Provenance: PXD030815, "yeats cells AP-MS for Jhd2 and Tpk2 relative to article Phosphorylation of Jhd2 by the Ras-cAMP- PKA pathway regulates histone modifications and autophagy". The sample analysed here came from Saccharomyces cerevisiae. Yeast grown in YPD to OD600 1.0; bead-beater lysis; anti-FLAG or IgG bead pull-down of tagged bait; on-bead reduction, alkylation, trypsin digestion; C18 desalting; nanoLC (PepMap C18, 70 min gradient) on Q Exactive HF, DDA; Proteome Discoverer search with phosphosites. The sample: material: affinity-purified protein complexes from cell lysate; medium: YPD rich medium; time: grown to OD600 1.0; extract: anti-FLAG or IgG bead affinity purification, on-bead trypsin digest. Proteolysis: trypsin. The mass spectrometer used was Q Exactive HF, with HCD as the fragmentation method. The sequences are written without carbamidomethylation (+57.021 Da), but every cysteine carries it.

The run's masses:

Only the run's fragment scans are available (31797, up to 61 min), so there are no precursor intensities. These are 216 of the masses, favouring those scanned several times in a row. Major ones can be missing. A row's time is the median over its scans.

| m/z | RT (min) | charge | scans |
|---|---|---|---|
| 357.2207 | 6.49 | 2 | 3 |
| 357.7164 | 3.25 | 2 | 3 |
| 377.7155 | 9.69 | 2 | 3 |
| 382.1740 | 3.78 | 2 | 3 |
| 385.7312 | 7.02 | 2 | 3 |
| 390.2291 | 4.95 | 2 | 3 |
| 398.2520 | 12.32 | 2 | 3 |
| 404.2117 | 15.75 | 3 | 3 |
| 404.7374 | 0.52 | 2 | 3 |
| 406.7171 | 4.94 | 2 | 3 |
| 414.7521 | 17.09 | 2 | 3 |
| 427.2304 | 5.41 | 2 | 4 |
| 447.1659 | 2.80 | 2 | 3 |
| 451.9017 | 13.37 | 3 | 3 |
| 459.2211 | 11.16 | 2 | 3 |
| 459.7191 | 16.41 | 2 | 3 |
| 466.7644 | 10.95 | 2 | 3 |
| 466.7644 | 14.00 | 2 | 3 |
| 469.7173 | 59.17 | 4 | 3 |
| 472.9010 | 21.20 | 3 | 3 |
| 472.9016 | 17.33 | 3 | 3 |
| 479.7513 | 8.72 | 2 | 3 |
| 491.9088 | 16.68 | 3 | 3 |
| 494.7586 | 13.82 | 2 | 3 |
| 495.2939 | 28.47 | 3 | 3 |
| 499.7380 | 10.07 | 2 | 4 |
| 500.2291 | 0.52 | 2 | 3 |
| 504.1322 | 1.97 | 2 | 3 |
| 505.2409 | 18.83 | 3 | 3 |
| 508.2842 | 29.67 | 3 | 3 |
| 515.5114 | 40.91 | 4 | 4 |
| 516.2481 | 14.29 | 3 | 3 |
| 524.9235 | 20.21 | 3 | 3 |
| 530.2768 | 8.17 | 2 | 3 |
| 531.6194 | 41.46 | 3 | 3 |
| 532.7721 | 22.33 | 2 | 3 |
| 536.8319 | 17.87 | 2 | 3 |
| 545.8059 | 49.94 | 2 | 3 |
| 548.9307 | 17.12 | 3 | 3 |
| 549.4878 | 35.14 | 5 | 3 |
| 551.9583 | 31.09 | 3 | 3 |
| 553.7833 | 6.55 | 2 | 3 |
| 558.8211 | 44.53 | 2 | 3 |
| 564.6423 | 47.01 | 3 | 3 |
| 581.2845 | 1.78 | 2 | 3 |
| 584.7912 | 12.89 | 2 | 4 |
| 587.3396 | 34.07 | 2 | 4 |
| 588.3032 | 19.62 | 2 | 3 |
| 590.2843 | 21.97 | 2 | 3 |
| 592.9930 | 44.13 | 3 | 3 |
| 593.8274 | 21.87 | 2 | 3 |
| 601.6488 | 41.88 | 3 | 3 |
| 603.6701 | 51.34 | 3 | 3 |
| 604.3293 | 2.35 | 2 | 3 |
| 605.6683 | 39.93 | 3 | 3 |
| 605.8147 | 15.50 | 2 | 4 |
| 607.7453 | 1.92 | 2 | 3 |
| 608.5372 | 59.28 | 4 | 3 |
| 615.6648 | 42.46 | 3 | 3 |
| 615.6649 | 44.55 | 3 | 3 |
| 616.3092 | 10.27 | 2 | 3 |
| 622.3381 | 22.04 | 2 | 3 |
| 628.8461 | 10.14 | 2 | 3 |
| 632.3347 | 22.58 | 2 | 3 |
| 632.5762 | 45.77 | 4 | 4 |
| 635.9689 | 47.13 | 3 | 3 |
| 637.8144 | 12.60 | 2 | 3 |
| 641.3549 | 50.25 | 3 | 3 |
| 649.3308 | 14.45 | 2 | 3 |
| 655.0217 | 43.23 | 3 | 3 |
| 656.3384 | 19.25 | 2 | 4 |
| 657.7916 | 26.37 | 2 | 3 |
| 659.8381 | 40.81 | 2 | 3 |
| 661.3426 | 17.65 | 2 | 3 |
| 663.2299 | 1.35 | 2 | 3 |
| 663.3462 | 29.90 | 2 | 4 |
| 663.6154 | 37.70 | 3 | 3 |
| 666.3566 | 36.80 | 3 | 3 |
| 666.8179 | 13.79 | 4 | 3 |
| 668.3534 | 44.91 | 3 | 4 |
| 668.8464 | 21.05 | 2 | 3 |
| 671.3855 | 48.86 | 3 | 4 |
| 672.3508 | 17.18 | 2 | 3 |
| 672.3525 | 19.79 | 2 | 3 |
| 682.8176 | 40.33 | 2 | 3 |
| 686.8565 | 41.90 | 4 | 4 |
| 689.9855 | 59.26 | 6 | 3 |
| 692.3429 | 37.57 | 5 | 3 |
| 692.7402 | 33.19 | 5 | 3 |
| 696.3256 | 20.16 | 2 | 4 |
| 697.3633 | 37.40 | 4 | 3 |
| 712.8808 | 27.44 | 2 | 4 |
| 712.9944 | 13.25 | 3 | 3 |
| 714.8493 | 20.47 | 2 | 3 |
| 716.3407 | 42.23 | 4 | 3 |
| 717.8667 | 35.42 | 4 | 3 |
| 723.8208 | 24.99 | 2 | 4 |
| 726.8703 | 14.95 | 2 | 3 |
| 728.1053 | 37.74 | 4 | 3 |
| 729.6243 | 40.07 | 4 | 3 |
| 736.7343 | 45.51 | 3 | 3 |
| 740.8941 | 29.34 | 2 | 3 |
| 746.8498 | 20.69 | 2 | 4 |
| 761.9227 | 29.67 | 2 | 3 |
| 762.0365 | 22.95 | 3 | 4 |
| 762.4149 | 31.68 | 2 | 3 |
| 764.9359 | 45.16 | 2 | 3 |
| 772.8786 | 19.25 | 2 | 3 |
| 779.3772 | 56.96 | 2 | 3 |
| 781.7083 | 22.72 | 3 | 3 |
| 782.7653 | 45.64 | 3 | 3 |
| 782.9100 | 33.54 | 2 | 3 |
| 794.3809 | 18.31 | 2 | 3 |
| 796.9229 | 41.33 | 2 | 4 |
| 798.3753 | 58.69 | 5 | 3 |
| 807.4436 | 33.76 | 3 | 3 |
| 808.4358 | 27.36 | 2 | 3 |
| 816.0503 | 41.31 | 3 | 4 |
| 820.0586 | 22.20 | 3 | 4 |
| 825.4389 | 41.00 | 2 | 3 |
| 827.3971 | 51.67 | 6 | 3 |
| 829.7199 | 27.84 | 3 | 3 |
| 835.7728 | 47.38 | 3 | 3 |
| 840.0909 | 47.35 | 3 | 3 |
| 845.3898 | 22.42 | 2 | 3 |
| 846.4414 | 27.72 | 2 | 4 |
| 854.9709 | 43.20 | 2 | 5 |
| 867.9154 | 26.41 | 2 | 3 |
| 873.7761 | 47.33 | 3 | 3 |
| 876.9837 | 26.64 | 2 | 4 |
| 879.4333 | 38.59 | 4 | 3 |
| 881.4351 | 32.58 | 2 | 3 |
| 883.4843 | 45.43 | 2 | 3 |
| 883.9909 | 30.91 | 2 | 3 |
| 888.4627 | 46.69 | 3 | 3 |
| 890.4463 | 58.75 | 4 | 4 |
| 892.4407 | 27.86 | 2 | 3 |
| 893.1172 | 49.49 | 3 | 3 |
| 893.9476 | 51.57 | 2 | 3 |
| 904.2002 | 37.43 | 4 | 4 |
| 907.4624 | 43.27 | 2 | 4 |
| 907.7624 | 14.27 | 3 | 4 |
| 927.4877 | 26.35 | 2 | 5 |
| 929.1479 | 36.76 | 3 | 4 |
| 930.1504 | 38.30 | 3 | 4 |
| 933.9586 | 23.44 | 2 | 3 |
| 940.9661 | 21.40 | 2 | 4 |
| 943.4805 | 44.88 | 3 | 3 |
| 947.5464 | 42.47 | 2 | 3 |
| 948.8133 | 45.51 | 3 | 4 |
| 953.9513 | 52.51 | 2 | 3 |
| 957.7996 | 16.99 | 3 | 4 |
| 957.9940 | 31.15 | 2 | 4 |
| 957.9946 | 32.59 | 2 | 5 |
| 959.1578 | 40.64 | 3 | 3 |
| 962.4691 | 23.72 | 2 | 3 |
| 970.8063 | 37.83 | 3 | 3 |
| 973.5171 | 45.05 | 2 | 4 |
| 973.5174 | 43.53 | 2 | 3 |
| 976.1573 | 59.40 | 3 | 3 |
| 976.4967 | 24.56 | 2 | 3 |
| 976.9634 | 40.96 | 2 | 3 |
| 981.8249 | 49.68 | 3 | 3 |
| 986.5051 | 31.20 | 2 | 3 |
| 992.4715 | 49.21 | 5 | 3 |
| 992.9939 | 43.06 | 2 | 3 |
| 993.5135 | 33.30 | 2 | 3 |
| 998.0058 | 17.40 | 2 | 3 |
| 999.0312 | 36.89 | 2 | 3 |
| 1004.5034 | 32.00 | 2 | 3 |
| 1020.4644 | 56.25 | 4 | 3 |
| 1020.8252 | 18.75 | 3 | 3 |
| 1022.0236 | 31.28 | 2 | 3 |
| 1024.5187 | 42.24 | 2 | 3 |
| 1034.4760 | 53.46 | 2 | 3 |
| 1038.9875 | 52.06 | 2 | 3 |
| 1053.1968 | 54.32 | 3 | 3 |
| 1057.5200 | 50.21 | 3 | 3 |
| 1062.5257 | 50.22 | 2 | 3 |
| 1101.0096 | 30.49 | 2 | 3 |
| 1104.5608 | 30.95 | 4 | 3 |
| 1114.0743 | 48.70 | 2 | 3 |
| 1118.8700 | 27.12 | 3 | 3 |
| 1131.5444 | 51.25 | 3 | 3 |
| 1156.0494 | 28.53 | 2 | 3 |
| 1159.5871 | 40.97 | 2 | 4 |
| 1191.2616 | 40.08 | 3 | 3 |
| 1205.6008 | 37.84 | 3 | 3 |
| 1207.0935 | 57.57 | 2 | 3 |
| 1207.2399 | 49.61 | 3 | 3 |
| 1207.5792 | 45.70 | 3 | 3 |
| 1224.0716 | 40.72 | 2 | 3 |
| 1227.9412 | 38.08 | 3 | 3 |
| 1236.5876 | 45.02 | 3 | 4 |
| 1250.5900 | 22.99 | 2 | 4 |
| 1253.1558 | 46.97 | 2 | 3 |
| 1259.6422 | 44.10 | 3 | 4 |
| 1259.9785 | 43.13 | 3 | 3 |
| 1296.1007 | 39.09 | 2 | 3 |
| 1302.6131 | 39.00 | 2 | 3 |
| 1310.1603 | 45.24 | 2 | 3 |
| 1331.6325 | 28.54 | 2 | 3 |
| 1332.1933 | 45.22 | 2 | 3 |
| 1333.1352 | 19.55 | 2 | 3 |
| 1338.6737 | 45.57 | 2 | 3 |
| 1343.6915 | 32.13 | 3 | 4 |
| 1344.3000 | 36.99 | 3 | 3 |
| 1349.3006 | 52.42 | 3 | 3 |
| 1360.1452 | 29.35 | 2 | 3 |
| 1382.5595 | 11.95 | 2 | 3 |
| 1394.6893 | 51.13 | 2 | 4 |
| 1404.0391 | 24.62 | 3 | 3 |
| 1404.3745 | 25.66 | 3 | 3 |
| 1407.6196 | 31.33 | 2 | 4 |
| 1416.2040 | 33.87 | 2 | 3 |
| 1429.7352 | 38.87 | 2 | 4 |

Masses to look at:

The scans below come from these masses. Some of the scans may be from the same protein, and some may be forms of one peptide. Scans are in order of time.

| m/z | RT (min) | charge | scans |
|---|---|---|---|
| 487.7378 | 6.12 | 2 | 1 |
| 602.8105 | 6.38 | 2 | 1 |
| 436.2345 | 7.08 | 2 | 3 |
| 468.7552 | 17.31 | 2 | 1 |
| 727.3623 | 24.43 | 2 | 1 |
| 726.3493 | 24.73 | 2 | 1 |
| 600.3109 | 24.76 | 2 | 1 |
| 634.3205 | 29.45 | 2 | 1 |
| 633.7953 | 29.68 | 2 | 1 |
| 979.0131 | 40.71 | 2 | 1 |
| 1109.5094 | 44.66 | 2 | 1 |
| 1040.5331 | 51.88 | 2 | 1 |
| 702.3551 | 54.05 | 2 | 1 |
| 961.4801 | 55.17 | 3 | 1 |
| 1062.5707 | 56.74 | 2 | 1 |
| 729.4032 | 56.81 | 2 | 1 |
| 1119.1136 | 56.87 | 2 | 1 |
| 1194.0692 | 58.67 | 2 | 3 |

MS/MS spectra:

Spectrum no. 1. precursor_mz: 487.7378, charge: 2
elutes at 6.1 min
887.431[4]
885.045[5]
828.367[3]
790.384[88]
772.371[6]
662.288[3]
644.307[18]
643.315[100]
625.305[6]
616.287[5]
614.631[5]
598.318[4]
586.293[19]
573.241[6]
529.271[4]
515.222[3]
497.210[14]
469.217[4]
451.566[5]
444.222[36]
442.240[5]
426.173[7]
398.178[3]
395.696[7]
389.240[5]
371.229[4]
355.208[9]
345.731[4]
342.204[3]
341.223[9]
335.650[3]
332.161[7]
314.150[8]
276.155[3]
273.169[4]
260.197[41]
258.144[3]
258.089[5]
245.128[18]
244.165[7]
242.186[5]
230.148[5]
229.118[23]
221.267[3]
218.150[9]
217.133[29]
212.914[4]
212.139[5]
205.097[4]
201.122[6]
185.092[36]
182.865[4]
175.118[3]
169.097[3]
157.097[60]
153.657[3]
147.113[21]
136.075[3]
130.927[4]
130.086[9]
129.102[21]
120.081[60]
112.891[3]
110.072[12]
Sequences that fit:
  SPFGGSSHAK (firm)
Protein: Small ribosomal subunit protein uS12A (RPS23A, P0CX29)
Fragment annotation: 147.113: y1, 218.150: y2, 355.208: y3, 442.240: y4, 529.271: y5, 586.293: y6, 643.315: y7, 790.384: y8, 395.696: y8 2+, 887.431: y9, 444.222: y9 2+, 185.092: b2, 332.161: b3, 828.367: b9, 129.102: y1-H2O, 130.086: y1-NH3, 201.122: y2-NH3, 625.305: y7-H2O, 772.371: y8-H2O, 314.150: b3-H2O, 515.222: b6-H2O, 157.097: a2, 205.097: int. FG, 217.133: int. PF-CO, 245.128: int. PF, 110.072: H immonium, 120.081: F immonium

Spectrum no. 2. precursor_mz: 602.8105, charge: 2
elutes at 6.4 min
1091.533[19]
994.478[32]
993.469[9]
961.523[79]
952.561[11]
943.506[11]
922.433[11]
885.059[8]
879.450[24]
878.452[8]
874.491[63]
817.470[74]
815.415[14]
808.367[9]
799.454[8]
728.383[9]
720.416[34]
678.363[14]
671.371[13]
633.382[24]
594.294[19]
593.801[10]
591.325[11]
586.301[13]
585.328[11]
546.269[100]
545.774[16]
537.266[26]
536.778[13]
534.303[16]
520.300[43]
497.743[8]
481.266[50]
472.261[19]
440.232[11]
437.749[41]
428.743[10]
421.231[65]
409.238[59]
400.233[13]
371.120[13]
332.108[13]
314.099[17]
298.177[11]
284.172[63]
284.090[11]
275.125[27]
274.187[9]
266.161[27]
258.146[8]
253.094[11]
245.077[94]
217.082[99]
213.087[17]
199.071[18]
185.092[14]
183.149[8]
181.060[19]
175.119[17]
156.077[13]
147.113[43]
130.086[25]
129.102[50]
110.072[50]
Sequences that fit:
  IPDSELQHHK picked at isotope +1 (firm)
Protein: Lon protease homolog, mitochondrial (PIM1, P36775)
Fragment annotation: 147.113: y1, 284.172: y2, 421.231: y3, 878.452: y7, 993.469: y8, 545.774: y9 2+, 129.102: y1-H2O, 130.086: y1-NH3, 266.161: y2-H2O, 183.149: a2, 298.177: a3, 593.801: prec-NH3 2+, 110.072: H immonium, 879.450: y7 isotope, 994.478: y8 isotope

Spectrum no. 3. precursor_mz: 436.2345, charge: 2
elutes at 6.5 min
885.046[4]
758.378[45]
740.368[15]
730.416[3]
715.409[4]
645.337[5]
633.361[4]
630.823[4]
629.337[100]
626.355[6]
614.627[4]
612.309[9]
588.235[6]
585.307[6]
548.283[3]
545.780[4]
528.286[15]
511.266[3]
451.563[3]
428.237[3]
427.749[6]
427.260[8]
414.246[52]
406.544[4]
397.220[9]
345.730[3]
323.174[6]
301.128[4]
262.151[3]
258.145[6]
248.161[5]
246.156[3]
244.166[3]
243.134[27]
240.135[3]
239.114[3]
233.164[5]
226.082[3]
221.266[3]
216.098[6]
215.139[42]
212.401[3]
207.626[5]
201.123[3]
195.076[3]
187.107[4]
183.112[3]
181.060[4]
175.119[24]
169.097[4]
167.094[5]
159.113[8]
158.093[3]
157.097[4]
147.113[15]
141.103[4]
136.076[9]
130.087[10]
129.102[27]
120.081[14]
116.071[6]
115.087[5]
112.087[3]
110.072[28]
Sequences that fit:
  IETNPAAR (firm)
Protein: Phenylalanine--tRNA ligase alpha subunit (FRS2, P15625)
Fragment annotation: 175.119: y1, 246.156: y2, 414.246: y4, 207.626: y4 2+, 528.286: y5, 629.337: y6, 758.378: y7, 243.134: b2, 158.093: y1-NH3, 397.220: y4-NH3, 511.266: y5-NH3, 612.309: y6-NH3, 740.368: y7-H2O, 215.139: a2, 141.103: int. PA-CO, 169.097: int. PA, 216.098: int. TN, 240.135: int. PAA, 112.087: R-NH3 immonium

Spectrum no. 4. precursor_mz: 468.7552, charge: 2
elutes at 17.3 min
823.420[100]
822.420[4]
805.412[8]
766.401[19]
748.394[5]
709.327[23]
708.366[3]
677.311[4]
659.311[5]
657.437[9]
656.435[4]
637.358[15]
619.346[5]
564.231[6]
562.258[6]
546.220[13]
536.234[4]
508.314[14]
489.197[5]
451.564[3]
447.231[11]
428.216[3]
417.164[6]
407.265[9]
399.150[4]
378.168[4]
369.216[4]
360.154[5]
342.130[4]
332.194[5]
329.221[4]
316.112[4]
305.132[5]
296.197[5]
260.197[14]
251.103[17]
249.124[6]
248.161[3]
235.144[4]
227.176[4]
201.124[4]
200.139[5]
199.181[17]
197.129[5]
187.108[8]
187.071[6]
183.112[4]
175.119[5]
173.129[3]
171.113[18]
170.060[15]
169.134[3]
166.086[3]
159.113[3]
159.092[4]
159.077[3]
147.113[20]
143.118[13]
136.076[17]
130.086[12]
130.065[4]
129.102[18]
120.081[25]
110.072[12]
Sequences that fit:
  LGEETFIK (firm)
Protein: Alanine/arginine aminopeptidase (AAP1, P37898) (or a close relative)
Fragment annotation: 147.113: y1, 260.197: y2, 407.265: y3, 508.314: y4, 637.358: y5, 766.401: y6, 823.420: y7, 171.113: b2, 677.311: b6, 129.102: y1-H2O, 130.086: y1-NH3, 619.346: y5-H2O, 748.394: y6-H2O, 805.412: y7-H2O, 143.118: a2, 159.077: int. GE-CO, 187.071: int. GE, 249.124: int. TF, 316.112: int. GEE, 360.154: int. ETF-H2O, 378.168: int. ETF, 417.164: int. GEET, 120.081: F immonium

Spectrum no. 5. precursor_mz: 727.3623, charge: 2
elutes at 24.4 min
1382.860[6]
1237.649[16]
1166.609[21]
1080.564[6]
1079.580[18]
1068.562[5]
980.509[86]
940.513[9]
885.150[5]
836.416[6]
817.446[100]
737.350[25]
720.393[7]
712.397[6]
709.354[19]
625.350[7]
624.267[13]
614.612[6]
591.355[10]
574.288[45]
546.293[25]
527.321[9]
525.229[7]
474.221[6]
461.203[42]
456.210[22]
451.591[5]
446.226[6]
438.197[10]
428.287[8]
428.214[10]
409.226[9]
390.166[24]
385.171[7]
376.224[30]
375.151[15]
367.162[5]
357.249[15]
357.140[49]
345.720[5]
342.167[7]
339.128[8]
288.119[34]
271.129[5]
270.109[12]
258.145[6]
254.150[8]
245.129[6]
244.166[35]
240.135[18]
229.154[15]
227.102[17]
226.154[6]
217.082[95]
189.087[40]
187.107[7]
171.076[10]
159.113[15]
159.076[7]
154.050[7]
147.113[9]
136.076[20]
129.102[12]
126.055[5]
Sequences that fit:
  SEASVYPEYALPK (firm)
Protein: Small ribosomal subunit protein eS26A (RPS26A, P39938) (or a close relative)
Fragment annotation: 147.113: y1, 244.166: y2, 357.249: y3, 428.287: y4, 591.355: y5, 720.393: y6, 817.446: y7, 409.226: y7 2+, 980.509: y8, 1079.580: y9, 1166.609: y10, 1237.649: y11, 217.082: b2, 288.119: b3, 375.151: b4, 474.221: b5, 129.102: y1-H2O, 226.154: y2-H2O, 270.109: b3-H2O, 357.140: b4-H2O, 456.210: b5-H2O, 189.087: a2, 446.226: a5, 159.076: int. AS, 159.113: int. SV-CO, 187.107: int. SV, 227.102: int. PE, 240.135: int. ASV-H2O, 258.145: int. ASV, 390.166: int. YPE, 461.203: int. PEYA, 574.288: int. PEYAL, 136.076: Y immonium

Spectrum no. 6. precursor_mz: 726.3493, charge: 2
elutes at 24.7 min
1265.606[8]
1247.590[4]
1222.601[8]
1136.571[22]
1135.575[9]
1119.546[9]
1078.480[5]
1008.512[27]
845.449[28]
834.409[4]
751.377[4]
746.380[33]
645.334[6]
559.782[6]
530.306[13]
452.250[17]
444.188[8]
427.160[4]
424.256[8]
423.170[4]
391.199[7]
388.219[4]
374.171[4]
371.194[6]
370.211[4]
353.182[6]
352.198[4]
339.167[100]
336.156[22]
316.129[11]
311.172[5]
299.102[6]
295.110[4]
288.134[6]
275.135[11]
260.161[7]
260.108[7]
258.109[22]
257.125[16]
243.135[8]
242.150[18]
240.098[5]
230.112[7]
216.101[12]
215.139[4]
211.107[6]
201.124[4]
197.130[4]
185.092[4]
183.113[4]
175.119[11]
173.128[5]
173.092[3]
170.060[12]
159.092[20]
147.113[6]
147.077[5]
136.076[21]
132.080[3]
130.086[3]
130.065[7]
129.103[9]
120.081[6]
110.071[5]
Sequences that fit:
  WEQYVTDNLQR (firm)
Protein: Alanine/arginine aminopeptidase (AAP1, P37898)
Fragment annotation: 175.119: y1, 530.306: y4, 645.334: y5, 746.380: y6, 845.449: y7, 1008.512: y8, 1136.571: y9, 1265.606: y10, 316.129: b2, 444.188: b3, 1119.546: y9-NH3, 559.782: y9-H2O 2+, 427.160: b3-NH3, 288.134: a2, 391.199: int. QYV, 136.076: Y immonium, 159.092: W immonium

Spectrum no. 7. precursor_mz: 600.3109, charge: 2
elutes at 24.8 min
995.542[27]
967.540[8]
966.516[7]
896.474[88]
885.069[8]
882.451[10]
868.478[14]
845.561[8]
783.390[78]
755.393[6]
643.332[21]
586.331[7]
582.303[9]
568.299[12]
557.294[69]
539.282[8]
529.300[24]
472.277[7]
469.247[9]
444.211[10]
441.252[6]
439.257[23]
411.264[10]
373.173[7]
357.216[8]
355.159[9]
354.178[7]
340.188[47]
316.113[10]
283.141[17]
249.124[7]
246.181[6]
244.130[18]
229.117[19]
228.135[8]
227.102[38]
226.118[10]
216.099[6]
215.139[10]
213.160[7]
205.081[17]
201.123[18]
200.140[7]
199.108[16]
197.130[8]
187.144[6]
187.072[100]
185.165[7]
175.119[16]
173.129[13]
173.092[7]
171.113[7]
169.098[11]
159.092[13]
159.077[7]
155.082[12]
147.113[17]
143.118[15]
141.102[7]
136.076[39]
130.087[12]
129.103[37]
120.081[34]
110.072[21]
Sequences that fit:
  KDEAIPELVEG (firm)
Protein: Nascent polypeptide-associated complex subunit beta-1 (EGD1, Q02642)
Fragment annotation: 205.081: y2, 643.332: y6, 244.130: b2, 373.173: b3, 444.211: b4, 557.294: b5, 783.390: b7, 896.474: b8, 995.542: b9, 187.072: y2-H2O, 226.118: b2-H2O, 227.102: b2-NH3, 355.159: b3-H2O, 539.282: b5-H2O, 529.300: a5, 755.393: a7, 868.478: a8, 185.165: int. LV-CO, 201.123: int. VE-CO, 213.160: int. LV, 229.117: int. VE, 316.113: int. DEA, 340.188: int. IPE, 439.257: int. PELV, 568.299: int. PELVE

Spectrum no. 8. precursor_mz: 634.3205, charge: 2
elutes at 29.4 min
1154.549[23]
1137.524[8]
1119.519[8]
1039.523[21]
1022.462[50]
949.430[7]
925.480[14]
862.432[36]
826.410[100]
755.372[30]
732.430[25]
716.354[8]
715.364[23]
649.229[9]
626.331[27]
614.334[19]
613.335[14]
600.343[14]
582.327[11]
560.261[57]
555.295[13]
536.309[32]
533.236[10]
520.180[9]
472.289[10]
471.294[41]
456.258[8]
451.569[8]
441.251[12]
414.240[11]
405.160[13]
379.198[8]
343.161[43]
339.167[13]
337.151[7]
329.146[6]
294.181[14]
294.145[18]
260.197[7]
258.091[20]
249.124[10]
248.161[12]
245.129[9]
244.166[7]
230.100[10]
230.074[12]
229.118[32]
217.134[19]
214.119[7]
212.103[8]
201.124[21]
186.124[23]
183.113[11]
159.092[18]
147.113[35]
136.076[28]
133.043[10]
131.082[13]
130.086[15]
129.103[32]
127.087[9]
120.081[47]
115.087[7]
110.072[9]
Sequences that fit:
  IDNVAEANFFK (firm)
Protein: Nascent polypeptide-associated complex subunit beta-1 (EGD1, Q02642)
Fragment annotation: 147.113: y1, 294.181: y2, 441.251: y3, 555.295: y4, 626.331: y5, 755.372: y6, 826.410: y7, 925.480: y8, 1039.523: y9, 1154.549: y10, 229.118: b2, 343.161: b3, 129.103: y1-H2O, 130.086: y1-NH3, 1137.524: y10-NH3, 201.124: a2, 329.146: int. DNV, 120.081: F immonium

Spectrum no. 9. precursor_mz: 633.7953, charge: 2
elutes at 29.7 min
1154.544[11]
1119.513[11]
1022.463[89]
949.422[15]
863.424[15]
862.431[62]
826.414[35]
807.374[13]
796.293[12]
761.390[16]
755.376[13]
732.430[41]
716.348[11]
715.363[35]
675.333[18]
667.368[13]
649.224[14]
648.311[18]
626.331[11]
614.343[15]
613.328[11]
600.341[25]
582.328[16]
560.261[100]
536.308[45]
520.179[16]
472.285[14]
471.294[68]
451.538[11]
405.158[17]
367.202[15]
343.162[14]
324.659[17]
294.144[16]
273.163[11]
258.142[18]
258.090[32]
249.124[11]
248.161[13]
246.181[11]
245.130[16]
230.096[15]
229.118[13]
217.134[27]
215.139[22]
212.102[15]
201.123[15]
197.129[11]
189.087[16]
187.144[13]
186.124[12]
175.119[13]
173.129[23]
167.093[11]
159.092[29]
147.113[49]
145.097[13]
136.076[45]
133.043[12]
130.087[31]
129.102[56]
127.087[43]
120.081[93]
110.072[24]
Sequences that fit:
  FPCFDEPNLK (firm)
Protein: Alanine/arginine aminopeptidase (AAP1, P37898) (or a close relative)
Fragment annotation: 147.113: y1, 471.294: y4, 600.341: y5, 715.363: y6, 862.431: y7, 1022.463: y8, 1119.513: y9, 560.261: y9 2+, 245.130: b2, 405.158: b3, 796.293: b6, 129.102: y1-H2O, 130.087: y1-NH3, 582.328: y5-H2O, 217.134: a2, 212.102: int. PN, 230.096: int. PC-CO, 258.090: int. PC, 120.081: F immonium, 133.043: C(cam) immonium

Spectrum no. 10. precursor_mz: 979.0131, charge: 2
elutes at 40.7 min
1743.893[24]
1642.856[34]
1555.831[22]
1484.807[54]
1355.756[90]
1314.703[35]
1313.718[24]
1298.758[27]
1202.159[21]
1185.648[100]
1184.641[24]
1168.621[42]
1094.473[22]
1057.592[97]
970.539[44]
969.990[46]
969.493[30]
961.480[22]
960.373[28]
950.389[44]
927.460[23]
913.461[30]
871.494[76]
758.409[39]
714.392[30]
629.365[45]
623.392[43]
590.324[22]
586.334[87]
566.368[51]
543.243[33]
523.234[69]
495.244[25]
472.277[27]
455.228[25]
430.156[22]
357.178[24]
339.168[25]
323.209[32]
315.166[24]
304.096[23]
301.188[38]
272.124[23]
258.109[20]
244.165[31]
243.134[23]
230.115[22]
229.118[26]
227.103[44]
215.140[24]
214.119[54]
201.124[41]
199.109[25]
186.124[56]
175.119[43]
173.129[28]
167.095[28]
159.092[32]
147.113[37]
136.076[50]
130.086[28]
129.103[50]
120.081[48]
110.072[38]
Sequences that fit:
  NVTSAEGLQSVLETNLGPK (firm)
Protein: T-complex protein 1 subunit zeta (CCT6, P39079)
Fragment annotation: 147.113: y1, 244.165: y2, 301.188: y3, 629.365: y6, 758.409: y7, 871.494: y8, 1057.592: y10, 1185.648: y11, 1355.756: y13, 1484.807: y14, 1555.831: y15, 1642.856: y16, 1743.893: y17, 214.119: b2, 315.166: b3, 129.103: y1-H2O, 130.086: y1-NH3, 1168.621: y11-NH3, 455.228: b5-H2O, 186.124: a2, 258.109: int. AEG

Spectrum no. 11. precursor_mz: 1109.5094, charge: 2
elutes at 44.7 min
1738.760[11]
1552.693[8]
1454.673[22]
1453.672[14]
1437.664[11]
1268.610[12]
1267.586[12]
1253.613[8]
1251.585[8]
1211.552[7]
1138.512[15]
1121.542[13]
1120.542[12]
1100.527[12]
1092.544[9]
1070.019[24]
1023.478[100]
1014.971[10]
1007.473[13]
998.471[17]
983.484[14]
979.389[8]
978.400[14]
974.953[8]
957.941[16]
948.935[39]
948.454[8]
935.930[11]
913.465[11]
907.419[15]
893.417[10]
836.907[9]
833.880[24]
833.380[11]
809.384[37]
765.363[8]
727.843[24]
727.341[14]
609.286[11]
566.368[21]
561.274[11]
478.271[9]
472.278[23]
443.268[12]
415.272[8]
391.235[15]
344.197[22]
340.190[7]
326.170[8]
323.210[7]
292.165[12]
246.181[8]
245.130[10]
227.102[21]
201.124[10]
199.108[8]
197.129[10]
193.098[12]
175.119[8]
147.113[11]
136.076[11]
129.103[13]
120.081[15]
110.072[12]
Sequences that fit:
  GDPPIGEDWLDSQSNESPFK (good)
Protein: Methylenetetrahydrofolate reductase 1 (MET12, P46151)
Fragment annotation: 147.113: y1, 391.235: y3, 478.271: y4, 1023.478: y9, 1138.512: y10, 1251.585: y11, 1437.664: y12, 1552.693: y13, 1738.760: y15, 974.953: y17 2+, 129.103: y1-H2O, 1014.971: y18-NH3 2+, 609.286: int. PPIGED, 120.081: F immonium

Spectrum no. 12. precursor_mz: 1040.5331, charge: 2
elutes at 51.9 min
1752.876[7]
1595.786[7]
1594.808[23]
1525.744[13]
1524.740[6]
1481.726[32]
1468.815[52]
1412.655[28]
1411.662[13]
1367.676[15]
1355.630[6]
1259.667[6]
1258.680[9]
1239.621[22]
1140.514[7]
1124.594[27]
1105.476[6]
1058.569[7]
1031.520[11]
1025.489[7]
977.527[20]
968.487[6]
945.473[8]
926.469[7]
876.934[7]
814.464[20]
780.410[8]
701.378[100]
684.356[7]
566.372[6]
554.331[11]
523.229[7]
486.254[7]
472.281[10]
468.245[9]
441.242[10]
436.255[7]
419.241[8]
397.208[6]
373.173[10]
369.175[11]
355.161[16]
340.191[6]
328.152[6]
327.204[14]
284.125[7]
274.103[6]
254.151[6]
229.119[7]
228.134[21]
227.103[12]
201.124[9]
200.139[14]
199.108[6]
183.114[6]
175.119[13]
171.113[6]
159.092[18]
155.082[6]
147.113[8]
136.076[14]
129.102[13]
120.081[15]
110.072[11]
Sequences that fit:
  LDGTVLNQDFYIPMQGIR (firm)
Protein: Alanine/arginine aminopeptidase (AAP1, P37898)
Fragment annotation: 175.119: y1, 701.378: y6, 814.464: y7, 977.527: y8, 1124.594: y9, 1239.621: y10, 1367.676: y11, 1481.726: y12, 1594.808: y13, 926.469: y16 2+, 229.119: b2, 486.254: b5, 684.356: y6-NH3, 369.175: b4-H2O, 468.245: b5-H2O, 201.124: a2, 1031.520: prec-H2O 2+, 171.113: int. GI, 200.139: int. LN-CO, 228.134: int. LN, 274.103: int. DGT, 327.204: int. VLN, 373.173: int. DGTV, 120.081: F immonium, 136.076: Y immonium

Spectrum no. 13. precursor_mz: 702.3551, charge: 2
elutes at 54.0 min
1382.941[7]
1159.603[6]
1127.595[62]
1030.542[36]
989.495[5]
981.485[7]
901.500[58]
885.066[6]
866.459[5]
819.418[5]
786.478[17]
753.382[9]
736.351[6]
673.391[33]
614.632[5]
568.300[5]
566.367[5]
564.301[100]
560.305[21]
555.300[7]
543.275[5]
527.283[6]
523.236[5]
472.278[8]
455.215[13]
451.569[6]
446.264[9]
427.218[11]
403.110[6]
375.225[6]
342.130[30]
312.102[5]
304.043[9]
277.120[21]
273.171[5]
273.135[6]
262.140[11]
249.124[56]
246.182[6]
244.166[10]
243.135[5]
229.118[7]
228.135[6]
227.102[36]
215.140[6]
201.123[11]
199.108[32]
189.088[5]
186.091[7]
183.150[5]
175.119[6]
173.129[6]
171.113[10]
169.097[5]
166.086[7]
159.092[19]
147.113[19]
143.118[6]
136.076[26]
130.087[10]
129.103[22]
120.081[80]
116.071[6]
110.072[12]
Sequences that fit:
  FEPEDILNALDK (firm)
Protein: Alanine/arginine aminopeptidase (AAP1, P37898)
Fragment annotation: 147.113: y1, 262.140: y2, 375.225: y3, 446.264: y4, 560.305: y5, 673.391: y6, 786.478: y7, 901.500: y8, 1030.542: y9, 1127.595: y10, 564.301: y10 2+, 277.120: b2, 129.103: y1-H2O, 130.087: y1-NH3, 543.275: y5-NH3, 555.300: y10-H2O 2+, 249.124: a2, 199.108: int. EP-CO, 201.123: int. DI-CO, 227.102: int. EP, 228.135: int. LN, 229.118: int. DI, 342.130: int. PED, 455.215: int. PEDI, 568.300: int. PEDIL, 120.081: F immonium

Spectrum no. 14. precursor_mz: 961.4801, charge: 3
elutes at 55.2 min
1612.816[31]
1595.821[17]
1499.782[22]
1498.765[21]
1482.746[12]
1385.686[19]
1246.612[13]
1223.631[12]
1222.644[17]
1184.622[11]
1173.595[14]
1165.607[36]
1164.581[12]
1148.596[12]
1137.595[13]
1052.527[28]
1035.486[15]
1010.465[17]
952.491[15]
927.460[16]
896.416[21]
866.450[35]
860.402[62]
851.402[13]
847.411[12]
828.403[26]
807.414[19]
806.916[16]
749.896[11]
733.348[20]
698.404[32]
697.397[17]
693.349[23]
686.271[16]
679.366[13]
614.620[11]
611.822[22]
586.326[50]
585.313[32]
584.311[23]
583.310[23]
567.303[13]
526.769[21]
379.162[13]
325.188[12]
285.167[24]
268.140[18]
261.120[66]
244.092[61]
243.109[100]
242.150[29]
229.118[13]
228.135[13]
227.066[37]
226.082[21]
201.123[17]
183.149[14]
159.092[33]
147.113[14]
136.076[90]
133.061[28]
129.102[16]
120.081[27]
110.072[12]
Sequences that fit:
  QRPGQGLEWIGYINPGNGYTKYNEK (good)
Fragment annotation: 147.113: y1, 285.167: b2, 567.303: b5, 866.450: b8, 1052.527: b9, 526.769: b9 2+, 1165.607: b10, 583.310: b10 2+, 1222.644: b11, 611.822: b11 2+, 1385.686: b12, 693.349: b12 2+, 1498.765: b13, 749.896: b13 2+, 1612.816: b14, 806.916: b14 2+, 129.102: y1-H2O, 927.460: y7-H2O, 268.140: b2-NH3, 1035.486: b9-NH3, 1148.596: b10-NH3, 1595.821: b14-NH3, 243.109: int. GQG, 325.188: int. INP, 136.076: Y immonium, 159.092: W immonium, 807.414: b14 2+ isotope

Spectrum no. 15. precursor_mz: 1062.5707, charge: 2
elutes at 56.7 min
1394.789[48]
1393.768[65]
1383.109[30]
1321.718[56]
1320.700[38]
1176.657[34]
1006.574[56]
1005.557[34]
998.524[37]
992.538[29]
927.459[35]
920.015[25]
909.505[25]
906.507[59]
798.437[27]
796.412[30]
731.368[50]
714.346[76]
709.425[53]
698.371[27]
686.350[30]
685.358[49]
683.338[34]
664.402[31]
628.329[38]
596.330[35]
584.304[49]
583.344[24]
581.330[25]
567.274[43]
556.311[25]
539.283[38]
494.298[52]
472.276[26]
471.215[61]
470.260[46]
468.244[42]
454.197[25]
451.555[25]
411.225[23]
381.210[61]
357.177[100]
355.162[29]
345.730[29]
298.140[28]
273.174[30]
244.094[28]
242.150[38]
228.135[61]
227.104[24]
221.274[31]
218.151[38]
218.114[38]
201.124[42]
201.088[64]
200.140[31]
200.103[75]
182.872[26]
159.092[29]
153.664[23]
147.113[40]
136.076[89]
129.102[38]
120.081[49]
Sequences that fit:
  NLQDLFPGIISQLGPEAIQA (good)
Protein: Nascent polypeptide-associated complex subunit beta-1 (EGD1, Q02642)
Fragment annotation: 218.114: y2, 628.329: y6, 685.358: y7, 798.437: y8, 1393.768: y14, 228.135: b2, 471.215: b4, 584.304: b5, 731.368: b6, 998.524: b9, 200.103: y2-H2O, 201.088: y2-NH3, 454.197: b4-NH3, 567.274: b5-NH3, 714.346: b6-NH3, 200.140: a2, 556.311: a5, 298.140: int. PEA, 355.162: int. GPEA, 357.177: int. LQD, 411.225: int. PEAI, 470.260: int. LQDL, 539.283: int. PEAIQ, 120.081: F immonium

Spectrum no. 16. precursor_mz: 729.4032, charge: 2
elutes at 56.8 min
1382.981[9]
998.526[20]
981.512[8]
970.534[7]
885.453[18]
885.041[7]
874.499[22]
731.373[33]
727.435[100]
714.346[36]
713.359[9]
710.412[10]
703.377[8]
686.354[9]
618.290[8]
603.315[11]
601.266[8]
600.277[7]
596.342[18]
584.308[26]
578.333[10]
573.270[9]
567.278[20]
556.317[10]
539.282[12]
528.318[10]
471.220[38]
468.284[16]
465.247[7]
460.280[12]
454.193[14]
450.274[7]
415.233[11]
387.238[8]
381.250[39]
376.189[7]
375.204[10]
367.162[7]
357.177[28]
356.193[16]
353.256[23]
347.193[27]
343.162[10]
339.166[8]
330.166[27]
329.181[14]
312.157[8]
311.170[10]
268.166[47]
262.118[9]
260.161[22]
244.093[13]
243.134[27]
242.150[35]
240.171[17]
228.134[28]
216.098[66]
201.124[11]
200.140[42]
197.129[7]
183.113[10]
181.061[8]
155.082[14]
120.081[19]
Against scan 15, the neutral mass is about 666.33 Da lighter. Recurring here: that scan's b2, b4, b5, b6 and b9. Moved by the same mass: that scan's y14 to 727.435 (y7 here).
Sequences that fit:
  NLQDLFPGIISQL (firm)
Protein: Nascent polypeptide-associated complex subunit beta-1 (EGD1, Q02642)
Fragment annotation: 260.161: y2, 347.193: y3, 460.280: y4, 727.435: y7, 874.499: y8, 228.134: b2, 356.193: b3, 471.220: b4, 584.308: b5, 731.373: b6, 885.453: b8, 998.526: b9, 242.150: y2-H2O, 243.134: y2-NH3, 329.181: y3-H2O, 330.166: y3-NH3, 710.412: y7-NH3, 339.166: b3-NH3, 454.193: b4-NH3, 567.278: b5-NH3, 713.359: b6-H2O, 714.346: b6-NH3, 981.512: b9-NH3, 200.140: a2, 703.377: a6, 970.534: a9, 155.082: int. PG, 183.113: int. IS-H2O, 201.124: int. IS, 216.098: int. SQ, 244.093: int. QD, 268.166: int. PGI, 357.177: int. LQD, 376.189: int. DLF, 381.250: int. PGII, 415.233: int. LFPG, 468.284: int. PGIIS, 596.342: int. PGIISQ, 120.081: F immonium

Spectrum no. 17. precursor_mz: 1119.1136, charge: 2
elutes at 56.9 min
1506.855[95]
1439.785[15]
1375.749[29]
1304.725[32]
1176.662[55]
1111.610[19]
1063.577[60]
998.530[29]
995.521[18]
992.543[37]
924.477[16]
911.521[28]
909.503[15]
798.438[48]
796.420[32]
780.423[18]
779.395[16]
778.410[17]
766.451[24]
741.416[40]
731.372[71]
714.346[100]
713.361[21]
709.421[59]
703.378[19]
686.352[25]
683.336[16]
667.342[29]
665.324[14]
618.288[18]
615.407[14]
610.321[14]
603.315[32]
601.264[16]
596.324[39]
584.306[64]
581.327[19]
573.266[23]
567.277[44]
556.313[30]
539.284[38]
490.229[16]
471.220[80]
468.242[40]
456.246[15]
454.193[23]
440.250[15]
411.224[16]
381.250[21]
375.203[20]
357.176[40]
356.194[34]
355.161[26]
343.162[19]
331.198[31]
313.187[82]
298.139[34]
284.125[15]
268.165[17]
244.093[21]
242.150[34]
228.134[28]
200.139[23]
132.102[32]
Against scan 15, this peptide measures about 113.09 Da heavier. Recurring here: that scan's b2, b4, b5, b6 and b9. Shifted by that mass: scan 15's y2 to 331.198 (y3 here), y6 to 741.416 (y7 here), y7 to 798.438 (y8 here), y8 to 911.521 (y9 here), y14 to 1506.855 (y15 here).
Sequences that fit:
  NLQDLFPGIISQLGPEAIQAL (firm)
Protein: Nascent polypeptide-associated complex subunit beta-1 (EGD1, Q02642)
Fragment annotation: 132.102: y1, 331.198: y3, 741.416: y7, 798.438: y8, 911.521: y9, 1506.855: y15, 228.134: b2, 356.194: b3, 471.220: b4, 584.306: b5, 731.372: b6, 998.530: b9, 1111.610: b10, 1439.785: b13, 313.187: y3-H2O, 780.423: y8-H2O, 454.193: b4-NH3, 567.277: b5-NH3, 713.361: b6-H2O, 714.346: b6-NH3, 200.139: a2, 556.313: a5, 703.378: a6, 242.150: int. LQ, 244.093: int. QD, 268.165: int. PGI, 284.125: int. GPE, 298.139: int. PEA, 355.161: int. GPEA, 357.176: int. LQD, 381.250: int. PGII, 411.224: int. PEAI, 539.284: int. PEAIQ, 610.321: int. PEAIQA

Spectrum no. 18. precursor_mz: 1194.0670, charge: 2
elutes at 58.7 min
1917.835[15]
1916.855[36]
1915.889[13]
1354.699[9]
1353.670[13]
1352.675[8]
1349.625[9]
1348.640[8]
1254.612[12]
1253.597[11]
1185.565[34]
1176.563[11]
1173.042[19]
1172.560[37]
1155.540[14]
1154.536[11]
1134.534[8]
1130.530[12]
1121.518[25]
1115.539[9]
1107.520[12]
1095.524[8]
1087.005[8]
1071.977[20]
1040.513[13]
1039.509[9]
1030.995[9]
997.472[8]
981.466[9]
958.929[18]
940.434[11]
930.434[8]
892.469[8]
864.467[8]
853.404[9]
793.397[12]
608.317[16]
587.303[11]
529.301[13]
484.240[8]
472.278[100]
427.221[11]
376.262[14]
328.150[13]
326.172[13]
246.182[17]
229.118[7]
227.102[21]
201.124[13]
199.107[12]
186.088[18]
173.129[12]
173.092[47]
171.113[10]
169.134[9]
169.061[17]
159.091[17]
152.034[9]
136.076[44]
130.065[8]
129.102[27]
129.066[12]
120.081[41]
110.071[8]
Sequences that fit: unidentified

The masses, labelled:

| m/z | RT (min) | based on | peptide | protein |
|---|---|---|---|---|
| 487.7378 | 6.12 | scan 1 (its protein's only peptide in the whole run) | SPFGGSSHAK | RPS23A (rests on one peptide) |
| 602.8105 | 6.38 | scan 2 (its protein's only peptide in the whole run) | IPDSELQHHK picked at isotope +1 | PIM1 (rests on one peptide) |
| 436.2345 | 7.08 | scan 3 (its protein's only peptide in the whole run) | IETNPAAR | FRS2 (rests on one peptide) |
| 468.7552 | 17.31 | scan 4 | LGEETFIK | AAP1 (or a close relative) |
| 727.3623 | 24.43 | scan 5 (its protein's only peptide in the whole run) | SEASVYPEYALPK | RPS26A (or a close relative) (rests on one peptide) |
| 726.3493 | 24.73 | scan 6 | WEQYVTDNLQR | AAP1 |
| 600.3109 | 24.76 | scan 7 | KDEAIPELVEG | EGD1 |
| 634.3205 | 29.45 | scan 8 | IDNVAEANFFK | EGD1 |
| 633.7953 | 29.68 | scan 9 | FPCFDEPNLK | AAP1 (or a close relative) |
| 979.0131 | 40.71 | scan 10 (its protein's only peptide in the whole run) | NVTSAEGLQSVLETNLGPK | CCT6 (rests on one peptide) |
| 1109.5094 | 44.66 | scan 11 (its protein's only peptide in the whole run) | GDPPIGEDWLDSQSNESPFK | MET12 (rests on one peptide) |
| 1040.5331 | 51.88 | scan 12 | LDGTVLNQDFYIPMQGIR | AAP1 |
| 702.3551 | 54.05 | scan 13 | FEPEDILNALDK | AAP1 |
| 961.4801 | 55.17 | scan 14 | QRPGQGLEWIGYINPGNGYTKYNEK | - |
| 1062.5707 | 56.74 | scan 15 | NLQDLFPGIISQLGPEAIQA | EGD1 |
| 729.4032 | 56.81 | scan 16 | NLQDLFPGIISQL | EGD1 |
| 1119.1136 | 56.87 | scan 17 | NLQDLFPGIISQLGPEAIQAL | EGD1 |
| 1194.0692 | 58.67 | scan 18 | unknown | - |

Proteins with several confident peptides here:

- Scans 4, 6, 9, 12 and 13: 5 peptides of Alanine/arginine aminopeptidase (AAP1, P37898). These scans cover residues 140-149, 344-354, 400-407, 605-616 and 740-757 of its 856 residues. 2 of the peptides could also come from a close relative.
- Scans 7, 8, 15, 16 and 17: 5 peptides of Nascent polypeptide-associated complex subunit beta-1 (EGD1, Q02642). These scans cover residues 56-66, 98-118 and 139-149 of its 157 residues.